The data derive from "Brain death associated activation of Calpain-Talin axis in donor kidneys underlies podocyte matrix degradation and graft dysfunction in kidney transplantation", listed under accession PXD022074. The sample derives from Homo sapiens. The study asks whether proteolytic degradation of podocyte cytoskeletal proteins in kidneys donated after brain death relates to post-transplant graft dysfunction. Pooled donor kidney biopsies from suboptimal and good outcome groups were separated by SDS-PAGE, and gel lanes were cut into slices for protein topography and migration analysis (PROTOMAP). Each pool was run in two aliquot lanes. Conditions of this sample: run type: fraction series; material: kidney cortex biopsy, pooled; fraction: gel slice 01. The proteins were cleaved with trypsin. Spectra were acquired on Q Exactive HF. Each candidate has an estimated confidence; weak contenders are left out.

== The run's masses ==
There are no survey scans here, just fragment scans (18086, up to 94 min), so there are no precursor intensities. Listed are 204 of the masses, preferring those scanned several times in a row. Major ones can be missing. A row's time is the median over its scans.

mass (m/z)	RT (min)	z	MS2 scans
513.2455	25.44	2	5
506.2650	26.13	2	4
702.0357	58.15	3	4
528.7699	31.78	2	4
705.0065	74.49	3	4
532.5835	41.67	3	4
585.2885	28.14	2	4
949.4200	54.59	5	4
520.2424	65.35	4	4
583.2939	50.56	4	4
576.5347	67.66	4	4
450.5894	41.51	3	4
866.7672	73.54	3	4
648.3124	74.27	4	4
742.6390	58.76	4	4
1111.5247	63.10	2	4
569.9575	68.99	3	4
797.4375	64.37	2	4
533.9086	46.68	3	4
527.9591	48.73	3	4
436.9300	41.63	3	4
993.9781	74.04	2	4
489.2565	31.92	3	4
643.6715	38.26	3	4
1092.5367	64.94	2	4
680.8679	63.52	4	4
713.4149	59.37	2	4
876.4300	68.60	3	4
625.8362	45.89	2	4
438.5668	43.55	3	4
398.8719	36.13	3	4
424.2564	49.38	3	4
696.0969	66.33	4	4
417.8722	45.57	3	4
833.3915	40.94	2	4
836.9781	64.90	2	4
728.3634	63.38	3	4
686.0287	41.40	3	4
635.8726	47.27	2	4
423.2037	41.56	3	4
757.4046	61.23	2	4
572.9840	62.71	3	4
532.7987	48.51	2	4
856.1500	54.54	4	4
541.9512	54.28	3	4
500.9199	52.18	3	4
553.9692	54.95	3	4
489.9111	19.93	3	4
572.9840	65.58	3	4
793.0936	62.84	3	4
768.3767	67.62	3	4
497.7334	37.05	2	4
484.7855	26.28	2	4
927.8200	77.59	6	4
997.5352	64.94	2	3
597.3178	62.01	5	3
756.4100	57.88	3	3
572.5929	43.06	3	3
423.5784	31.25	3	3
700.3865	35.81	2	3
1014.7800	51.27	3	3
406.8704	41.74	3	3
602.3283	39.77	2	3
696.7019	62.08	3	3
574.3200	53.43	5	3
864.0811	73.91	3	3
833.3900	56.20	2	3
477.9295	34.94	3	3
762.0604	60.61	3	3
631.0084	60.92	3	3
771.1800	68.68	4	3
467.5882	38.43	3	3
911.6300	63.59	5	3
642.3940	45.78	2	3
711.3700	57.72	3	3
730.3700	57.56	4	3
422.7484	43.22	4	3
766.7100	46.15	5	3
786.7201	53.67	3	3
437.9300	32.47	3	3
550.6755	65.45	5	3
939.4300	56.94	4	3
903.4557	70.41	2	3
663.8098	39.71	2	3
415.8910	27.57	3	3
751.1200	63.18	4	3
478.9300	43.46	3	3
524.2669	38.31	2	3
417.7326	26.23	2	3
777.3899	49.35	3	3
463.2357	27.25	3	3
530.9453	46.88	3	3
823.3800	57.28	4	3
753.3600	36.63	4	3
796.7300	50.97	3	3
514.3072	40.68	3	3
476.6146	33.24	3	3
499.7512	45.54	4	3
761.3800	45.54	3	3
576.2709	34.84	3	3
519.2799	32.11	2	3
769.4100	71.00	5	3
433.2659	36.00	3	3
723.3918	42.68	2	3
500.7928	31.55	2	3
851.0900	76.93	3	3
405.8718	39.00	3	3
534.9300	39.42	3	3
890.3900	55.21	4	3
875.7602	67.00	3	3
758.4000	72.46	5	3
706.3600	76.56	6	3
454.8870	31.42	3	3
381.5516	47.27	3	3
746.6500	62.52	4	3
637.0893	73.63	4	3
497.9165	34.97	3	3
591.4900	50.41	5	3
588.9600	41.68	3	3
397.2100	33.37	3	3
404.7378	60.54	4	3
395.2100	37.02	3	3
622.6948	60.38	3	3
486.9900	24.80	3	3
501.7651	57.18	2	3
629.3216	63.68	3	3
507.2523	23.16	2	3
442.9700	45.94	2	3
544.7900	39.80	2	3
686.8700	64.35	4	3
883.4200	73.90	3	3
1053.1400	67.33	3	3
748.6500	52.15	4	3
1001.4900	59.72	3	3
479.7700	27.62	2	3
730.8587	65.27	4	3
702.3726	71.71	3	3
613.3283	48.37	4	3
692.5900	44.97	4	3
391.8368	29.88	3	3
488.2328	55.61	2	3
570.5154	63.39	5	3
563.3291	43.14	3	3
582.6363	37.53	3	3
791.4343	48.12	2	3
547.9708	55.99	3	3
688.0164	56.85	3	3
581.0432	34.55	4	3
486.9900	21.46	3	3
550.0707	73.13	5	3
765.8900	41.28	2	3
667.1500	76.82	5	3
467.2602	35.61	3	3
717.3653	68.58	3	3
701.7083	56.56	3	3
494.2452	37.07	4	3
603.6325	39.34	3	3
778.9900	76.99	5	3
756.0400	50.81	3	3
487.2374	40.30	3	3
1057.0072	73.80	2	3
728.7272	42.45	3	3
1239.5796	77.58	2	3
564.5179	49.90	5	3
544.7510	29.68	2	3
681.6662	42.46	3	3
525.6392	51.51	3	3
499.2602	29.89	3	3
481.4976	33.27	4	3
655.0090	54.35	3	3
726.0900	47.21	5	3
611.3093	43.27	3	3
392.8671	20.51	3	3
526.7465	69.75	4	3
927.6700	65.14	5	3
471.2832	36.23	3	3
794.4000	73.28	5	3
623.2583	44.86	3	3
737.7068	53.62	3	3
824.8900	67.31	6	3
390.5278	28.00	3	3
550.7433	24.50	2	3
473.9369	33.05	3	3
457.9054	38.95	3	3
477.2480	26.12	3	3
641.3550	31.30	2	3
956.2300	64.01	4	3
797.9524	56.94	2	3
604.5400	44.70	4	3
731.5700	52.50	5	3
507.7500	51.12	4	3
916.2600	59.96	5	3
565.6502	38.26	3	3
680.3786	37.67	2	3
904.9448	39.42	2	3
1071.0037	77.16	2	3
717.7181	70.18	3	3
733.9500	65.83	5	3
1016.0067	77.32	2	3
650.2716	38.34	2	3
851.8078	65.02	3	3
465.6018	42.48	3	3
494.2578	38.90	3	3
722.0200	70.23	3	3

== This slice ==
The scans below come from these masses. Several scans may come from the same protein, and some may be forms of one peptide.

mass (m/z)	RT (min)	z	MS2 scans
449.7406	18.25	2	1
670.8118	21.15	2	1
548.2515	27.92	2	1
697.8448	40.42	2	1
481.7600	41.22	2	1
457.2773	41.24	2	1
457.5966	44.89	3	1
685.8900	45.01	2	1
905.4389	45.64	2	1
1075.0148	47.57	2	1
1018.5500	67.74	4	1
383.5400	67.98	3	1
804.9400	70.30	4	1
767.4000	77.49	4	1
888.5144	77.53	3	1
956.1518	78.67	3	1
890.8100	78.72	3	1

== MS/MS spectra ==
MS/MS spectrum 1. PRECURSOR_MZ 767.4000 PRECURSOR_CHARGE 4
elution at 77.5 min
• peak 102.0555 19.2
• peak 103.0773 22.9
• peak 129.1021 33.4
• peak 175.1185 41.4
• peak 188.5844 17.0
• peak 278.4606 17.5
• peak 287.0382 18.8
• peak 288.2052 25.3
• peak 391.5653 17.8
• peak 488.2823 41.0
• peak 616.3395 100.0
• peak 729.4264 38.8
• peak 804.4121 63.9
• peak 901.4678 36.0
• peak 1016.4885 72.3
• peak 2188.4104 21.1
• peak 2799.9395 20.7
Ion assignments:
175.12  y1
288.21  y2
488.28  y4
616.34  y5
729.43  y6
901.47  y8
1016.49  y9
804.41  b15(2+)
102.06  imm. E
Likeliest peptide: AKELISADLEHSLAELSELDGDIQEALR as its M+1 isotope - highly likely, 90%
Protein: Nesprin-1 (SYNE1, Q8NF91)

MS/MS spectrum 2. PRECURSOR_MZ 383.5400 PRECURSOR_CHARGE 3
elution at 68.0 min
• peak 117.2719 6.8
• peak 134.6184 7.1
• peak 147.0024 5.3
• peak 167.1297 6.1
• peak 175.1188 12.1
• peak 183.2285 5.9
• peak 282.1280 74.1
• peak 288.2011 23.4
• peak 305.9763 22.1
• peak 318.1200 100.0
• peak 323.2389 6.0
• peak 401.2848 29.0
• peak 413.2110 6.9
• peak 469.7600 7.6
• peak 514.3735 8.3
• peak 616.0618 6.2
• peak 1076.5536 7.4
Ion assignments:
175.12  y1
288.20  y2
401.28  y3
514.37  y4
Likeliest peptide: QEM[Oxidation]ETILLR - highly likely, 90%
Protein: Progesterone-induced-blocking factor 1 (PIBF1, Q8WXW3)

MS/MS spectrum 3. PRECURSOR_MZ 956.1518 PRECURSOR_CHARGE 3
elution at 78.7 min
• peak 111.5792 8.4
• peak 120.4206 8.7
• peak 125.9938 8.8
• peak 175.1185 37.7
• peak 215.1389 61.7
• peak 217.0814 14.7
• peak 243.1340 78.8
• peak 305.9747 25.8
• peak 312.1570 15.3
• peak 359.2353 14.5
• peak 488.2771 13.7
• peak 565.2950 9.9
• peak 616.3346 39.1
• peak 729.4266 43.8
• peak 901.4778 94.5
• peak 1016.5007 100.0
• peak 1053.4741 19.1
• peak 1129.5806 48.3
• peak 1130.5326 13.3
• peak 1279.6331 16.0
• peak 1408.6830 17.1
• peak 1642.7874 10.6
Ion assignments:
175.12  y1
359.24  y3
488.28  y4
616.33  y5
729.43  y6
901.48  y8
1016.50  y9
1129.58  y10
565.30  y10(2+)
243.13  b2
1279.63  b12
1408.68  b13
215.14  a2
217.08  internal SE
Likeliest peptide: ELISADLEHSLAELSELDGDIQEALR - highly likely, 90%
Protein: Nesprin-1 (SYNE1, Q8NF91)

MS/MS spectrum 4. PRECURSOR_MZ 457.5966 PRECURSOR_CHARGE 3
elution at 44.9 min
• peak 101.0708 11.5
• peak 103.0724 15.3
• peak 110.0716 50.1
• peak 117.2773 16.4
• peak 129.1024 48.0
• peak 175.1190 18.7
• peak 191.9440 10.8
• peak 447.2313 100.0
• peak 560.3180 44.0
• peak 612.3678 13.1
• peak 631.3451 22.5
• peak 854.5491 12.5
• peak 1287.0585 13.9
Ion assignments:
175.12  y1
447.23  y4
560.32  y5
631.35  y6
612.37  b6
101.07  imm. Q
Likeliest peptide: KAALLDQALSNAR - highly likely, 90%
Protein: Isoform 2 of Microtubule-actin cross-linking factor 1, isoforms 1/2/3/4/5 (MACF1, Q9UPN3-2) (or a close relative)

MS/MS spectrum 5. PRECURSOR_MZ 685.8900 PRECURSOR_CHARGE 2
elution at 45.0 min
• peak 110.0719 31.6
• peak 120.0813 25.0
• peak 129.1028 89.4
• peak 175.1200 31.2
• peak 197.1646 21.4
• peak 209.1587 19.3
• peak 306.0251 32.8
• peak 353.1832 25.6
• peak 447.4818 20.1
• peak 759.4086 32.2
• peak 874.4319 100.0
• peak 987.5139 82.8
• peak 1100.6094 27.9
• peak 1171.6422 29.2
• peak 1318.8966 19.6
Ion assignments:
175.12  y1
759.41  y7
874.43  y8
987.51  y9
1100.61  y10
1171.64  y11
Likeliest peptide: KAALLDQALSNAR - almost certain, 99%
Protein: Isoform 2 of Microtubule-actin cross-linking factor 1, isoforms 1/2/3/4/5 (MACF1, Q9UPN3-2) (or a close relative)

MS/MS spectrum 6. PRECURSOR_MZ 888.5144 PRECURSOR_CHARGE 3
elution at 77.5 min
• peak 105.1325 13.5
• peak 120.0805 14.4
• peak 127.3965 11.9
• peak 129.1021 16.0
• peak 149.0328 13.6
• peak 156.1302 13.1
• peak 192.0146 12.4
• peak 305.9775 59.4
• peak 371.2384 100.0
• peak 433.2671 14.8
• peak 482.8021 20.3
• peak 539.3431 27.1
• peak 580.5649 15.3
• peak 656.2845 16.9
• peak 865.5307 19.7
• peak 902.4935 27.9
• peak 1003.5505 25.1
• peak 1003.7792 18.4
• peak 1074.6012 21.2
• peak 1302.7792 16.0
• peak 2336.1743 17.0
Ion assignments:
371.24  y3
902.49  y8
1003.55  y9
1074.60  y10
865.53  b9
433.27  b9(2+)
482.80  b10(2+)
539.34  b11(2+)
1302.78  b13-17
129.10  a2
120.08  imm. F
Likeliest peptide: GVLRPGTALVLLEAQAATGFVIDPVR - highly likely, 90%
Protein: Epiplakin (EPPK1, P58107)

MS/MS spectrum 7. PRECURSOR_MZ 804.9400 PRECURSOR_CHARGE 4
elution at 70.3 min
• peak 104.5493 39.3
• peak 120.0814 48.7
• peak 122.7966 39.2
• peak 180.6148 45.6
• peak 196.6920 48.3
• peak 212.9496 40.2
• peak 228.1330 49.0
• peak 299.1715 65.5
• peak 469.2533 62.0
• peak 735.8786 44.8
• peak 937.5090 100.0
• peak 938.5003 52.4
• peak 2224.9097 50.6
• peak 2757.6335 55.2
Ion assignments:
937.51  y8
469.25  y8(2+)
228.13  b2
299.17  b3
Likeliest peptide: VQAVQLC[Carbamidomethyl]QSALRIPEDVVASLPLC[Carbamidomethyl]HAALR as its M+2 isotope - about even, 55% / another sequence or form - about even, 45%
Protein: Nesprin-1 (SYNE1, Q8NF91), if the peptide is right

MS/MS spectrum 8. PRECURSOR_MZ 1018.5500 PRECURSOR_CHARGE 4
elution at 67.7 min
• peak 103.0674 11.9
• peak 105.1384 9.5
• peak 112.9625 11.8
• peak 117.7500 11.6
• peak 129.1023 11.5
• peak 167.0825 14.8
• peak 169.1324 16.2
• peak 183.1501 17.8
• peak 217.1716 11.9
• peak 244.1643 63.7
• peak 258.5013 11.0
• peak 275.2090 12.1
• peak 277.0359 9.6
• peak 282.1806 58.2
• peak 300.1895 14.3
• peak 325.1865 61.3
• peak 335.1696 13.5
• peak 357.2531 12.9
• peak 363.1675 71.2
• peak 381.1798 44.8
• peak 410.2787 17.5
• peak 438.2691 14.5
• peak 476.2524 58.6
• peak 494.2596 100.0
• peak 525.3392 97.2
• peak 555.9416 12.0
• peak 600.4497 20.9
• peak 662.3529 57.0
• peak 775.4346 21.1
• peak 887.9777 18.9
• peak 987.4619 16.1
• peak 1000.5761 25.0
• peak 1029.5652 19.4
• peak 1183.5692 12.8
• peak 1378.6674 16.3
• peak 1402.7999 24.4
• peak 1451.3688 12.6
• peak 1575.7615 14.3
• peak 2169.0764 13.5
Ion assignments:
275.21  y2
600.45  y5
1402.80  y12
887.98  y16(2+)
1029.57  y19(2+)
987.46  b8
129.10  y1-18
Likeliest peptide: IYDPNNNRYEVPVPLNIPSVPSSTPEGQLYDVLIKK as its M+2 isotope - about even, 45% / IYDPNNNRYEVPVPLN[Deamidated]IPSVPSSTPEGQLYDVLIKK as its M+1 isotope - less likely, 5% / another sequence or form - about even, 50%
The 1 Da shift has two readings: isotope or deamidation.
Protein: Maltase-glucoamylase (MGAM, O43451), if the peptide is right

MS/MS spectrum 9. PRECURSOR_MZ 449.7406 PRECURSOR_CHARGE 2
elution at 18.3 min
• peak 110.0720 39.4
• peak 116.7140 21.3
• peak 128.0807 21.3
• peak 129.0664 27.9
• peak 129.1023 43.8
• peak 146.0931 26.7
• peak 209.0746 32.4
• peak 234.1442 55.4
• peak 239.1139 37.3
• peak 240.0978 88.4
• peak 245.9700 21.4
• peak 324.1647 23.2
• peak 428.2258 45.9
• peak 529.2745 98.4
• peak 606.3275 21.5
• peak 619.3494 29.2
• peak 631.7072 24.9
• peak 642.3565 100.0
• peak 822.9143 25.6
Ion assignments:
234.14  y2
428.23  y4
529.27  y5
642.36  y6
129.10  y1-18
239.11  b2-18
240.10  b2-17
324.16  b6-18(2+)
110.07  imm. H
Likeliest peptide: QQLTGHSK - almost certain, 99%
Protein: Talin-1 (TLN1, Q9Y490)

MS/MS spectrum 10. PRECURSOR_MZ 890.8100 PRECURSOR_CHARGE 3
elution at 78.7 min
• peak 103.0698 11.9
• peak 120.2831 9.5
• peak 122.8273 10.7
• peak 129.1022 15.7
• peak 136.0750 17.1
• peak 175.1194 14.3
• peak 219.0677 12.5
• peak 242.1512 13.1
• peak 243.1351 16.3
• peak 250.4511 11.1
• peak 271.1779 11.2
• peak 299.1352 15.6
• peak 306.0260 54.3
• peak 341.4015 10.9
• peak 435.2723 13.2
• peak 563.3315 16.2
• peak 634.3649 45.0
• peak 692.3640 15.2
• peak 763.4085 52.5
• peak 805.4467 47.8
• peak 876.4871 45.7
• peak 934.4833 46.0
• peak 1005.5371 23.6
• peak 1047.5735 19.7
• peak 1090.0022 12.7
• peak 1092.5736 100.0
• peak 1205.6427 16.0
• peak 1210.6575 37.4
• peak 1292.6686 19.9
Ion assignments:
175.12  y1
435.27  y3
563.33  y4
634.36  y5
763.41  y6
876.49  y7
1005.54  y8
1092.57  y9
1205.64  y10
1292.67  y11
692.36  b6
805.45  b7
934.48  b8
1047.57  b9
271.18  y2-17
243.14  internal IE
136.08  imm. Y
Likeliest peptide: KEYASLIELTTQSLSELEAQFLR as its M+1 isotope - almost certain, 98%
Protein: Nesprin-1 (SYNE1, Q8NF91)

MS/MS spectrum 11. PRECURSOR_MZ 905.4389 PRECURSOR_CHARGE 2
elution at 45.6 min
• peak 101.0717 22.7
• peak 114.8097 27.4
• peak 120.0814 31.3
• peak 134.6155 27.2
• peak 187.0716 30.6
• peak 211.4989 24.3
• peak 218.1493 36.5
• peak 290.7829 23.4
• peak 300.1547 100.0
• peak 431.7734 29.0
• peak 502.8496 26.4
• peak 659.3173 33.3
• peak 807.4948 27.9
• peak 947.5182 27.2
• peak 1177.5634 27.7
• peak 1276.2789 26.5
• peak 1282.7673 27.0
Ion assignments:
218.15  y2
947.52  y9
1177.56  y11
187.07  b2
300.15  b3
101.07  imm. Q
120.08  imm. F
Likeliest peptide: GELFWDDGQTKDTVAK - highly likely, 90%
Protein: Maltase-glucoamylase (MGAM, O43451)

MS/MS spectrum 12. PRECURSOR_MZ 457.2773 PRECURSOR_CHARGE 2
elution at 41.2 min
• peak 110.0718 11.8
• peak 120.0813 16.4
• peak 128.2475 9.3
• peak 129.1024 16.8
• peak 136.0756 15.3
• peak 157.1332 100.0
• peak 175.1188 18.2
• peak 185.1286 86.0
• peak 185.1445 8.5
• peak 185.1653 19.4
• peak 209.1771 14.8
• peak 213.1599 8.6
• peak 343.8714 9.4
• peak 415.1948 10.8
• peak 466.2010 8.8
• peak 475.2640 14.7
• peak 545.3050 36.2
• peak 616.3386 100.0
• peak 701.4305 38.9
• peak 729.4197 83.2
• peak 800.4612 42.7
Ion assignments:
175.12  y1
545.31  y4
616.34  y5
729.42  y6
800.46  y7
185.13  b2
415.19  y3-17
157.13  a2
Likeliest peptide: LALALQER - almost certain, 99%
Protein: Nesprin-1 (SYNE1, Q8NF91)

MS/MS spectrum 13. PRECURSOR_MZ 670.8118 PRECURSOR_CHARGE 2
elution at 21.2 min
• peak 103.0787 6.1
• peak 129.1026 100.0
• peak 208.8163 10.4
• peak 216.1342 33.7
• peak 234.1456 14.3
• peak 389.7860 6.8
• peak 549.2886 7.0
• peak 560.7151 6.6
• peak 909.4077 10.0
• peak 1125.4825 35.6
Ion assignments:
234.15  y2
549.29  y5
909.41  y9
1125.48  y11
216.13  b2
129.10  y1-18
Likeliest peptide: SKSESDASSLDSK - highly likely, 90%
Protein: Ankyrin-2 (ANK2, Q01484)

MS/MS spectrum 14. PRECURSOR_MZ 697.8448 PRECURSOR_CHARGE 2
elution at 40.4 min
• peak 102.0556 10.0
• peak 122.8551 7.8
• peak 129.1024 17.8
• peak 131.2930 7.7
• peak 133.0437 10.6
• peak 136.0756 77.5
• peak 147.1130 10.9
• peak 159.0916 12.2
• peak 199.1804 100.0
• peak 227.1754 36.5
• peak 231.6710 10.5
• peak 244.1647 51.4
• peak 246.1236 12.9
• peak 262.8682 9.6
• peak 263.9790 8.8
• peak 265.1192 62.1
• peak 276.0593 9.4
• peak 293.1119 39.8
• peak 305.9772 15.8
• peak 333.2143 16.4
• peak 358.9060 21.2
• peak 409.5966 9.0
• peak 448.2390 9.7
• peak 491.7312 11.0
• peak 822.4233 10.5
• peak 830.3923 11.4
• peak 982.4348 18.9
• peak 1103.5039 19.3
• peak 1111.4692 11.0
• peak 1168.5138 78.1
Ion assignments:
147.11  y1
333.21  y3
448.24  y4
822.42  y8
982.43  y9
491.73  y9(2+)
1168.51  y11
227.18  b2
129.10  y1-18
199.18  a2
102.06  imm. E
133.04  imm. C(cam)
Likeliest peptide: LLGEC[Carbamidomethyl]SSSIDSVK - almost certain, 99%
Protein: Nesprin-1 (SYNE1, Q8NF91)

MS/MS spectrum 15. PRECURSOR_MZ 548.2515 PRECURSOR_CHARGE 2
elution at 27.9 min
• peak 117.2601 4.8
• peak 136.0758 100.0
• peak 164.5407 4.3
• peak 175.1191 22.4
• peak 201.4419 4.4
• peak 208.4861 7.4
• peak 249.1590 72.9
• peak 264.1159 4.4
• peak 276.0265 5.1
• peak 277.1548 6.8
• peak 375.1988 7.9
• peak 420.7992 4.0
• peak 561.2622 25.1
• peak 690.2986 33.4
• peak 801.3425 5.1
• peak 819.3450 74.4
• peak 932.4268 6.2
Ion assignments:
175.12  y1
375.20  y3
561.26  y5
690.30  y6
819.35  y7
932.43  y8
277.15  b2
801.34  y7-18
249.16  a2
136.08  imm. Y
Likeliest peptide: YLEEGEAER - almost certain, 99%
Protein: Nesprin-1 (SYNE1, Q8NF91)

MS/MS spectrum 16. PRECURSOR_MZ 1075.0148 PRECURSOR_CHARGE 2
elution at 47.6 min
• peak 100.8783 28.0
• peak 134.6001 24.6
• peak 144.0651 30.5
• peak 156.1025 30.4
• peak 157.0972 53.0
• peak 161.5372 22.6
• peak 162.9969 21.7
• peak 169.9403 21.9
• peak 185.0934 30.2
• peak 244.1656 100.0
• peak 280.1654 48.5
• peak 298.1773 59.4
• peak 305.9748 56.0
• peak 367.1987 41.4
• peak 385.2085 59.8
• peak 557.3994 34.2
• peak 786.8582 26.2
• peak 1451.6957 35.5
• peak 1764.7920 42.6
Ion assignments:
244.17  y2
1451.70  y13
185.09  b2
298.18  b3
385.21  b4
280.17  b3-18
367.20  b4-18
157.10  a2
Likeliest peptide: SPLSPDTPSSEEVSYEVTPK - highly likely, 90%
Protein: Ankyrin-2 (ANK2, Q01484)

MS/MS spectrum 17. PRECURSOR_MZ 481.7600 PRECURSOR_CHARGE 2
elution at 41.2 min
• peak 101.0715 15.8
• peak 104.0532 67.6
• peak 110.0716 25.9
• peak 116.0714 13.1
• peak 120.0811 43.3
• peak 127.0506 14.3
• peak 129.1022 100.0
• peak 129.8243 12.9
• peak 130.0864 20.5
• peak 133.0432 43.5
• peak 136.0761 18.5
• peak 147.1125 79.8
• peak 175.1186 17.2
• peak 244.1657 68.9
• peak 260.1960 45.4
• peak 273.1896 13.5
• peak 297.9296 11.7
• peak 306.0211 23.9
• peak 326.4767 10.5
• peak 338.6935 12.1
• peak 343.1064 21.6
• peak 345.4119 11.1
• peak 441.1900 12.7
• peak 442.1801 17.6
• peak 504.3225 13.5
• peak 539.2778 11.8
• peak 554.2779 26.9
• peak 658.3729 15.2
Ion assignments: no ion series assigned
Likeliest peptide: unknown

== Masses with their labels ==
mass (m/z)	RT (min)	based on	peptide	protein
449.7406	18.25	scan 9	QQLTGHSK	TLN1
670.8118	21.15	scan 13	SKSESDASSLDSK	ANK2
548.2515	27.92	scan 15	YLEEGEAER	SYNE1
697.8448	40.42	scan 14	LLGEC[Carbamidomethyl]SSSIDSVK	SYNE1
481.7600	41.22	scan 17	unlabelled	-
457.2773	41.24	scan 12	LALALQER	SYNE1
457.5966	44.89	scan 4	KAALLDQALSNAR	MACF1 (or a close relative)
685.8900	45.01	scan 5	KAALLDQALSNAR	MACF1 (or a close relative)
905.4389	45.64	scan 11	GELFWDDGQTKDTVAK	MGAM
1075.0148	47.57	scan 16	SPLSPDTPSSEEVSYEVTPK	ANK2
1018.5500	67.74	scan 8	IYDPNNNRYEVPVPLNIPSVPSSTPEGQLYDVLIKK as its M+2 isotope (only a guess)	MGAM, if the peptide is right
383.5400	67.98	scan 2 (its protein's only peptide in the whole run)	QEM[Oxidation]ETILLR	PIBF1 (rests on one peptide)
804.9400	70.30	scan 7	VQAVQLC[Carbamidomethyl]QSALRIPEDVVASLPLC[Carbamidomethyl]HAALR as its M+2 isotope (uncertain)	SYNE1, if the peptide is right
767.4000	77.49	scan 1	AKELISADLEHSLAELSELDGDIQEALR as its M+1 isotope	SYNE1
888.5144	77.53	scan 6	GVLRPGTALVLLEAQAATGFVIDPVR	EPPK1
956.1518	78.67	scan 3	ELISADLEHSLAELSELDGDIQEALR	SYNE1
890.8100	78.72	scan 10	KEYASLIELTTQSLSELEAQFLR as its M+1 isotope	SYNE1

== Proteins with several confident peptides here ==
- Scans 1, 3, 10, 12, 14 and 15: 6 peptides of Nesprin-1 (SYNE1, Q8NF91). These scans cover residues 3777-3785, 4281-4288, 4674-4696, 4955-4982 and 8376-8388 of its 8797 residues. Scan 7 may belong here too.
- Scans 13 and 16: 2 peptides of Ankyrin-2 (ANK2, Q01484). These scans cover residues 2534-2553 and 3388-3400 of its 3957 residues.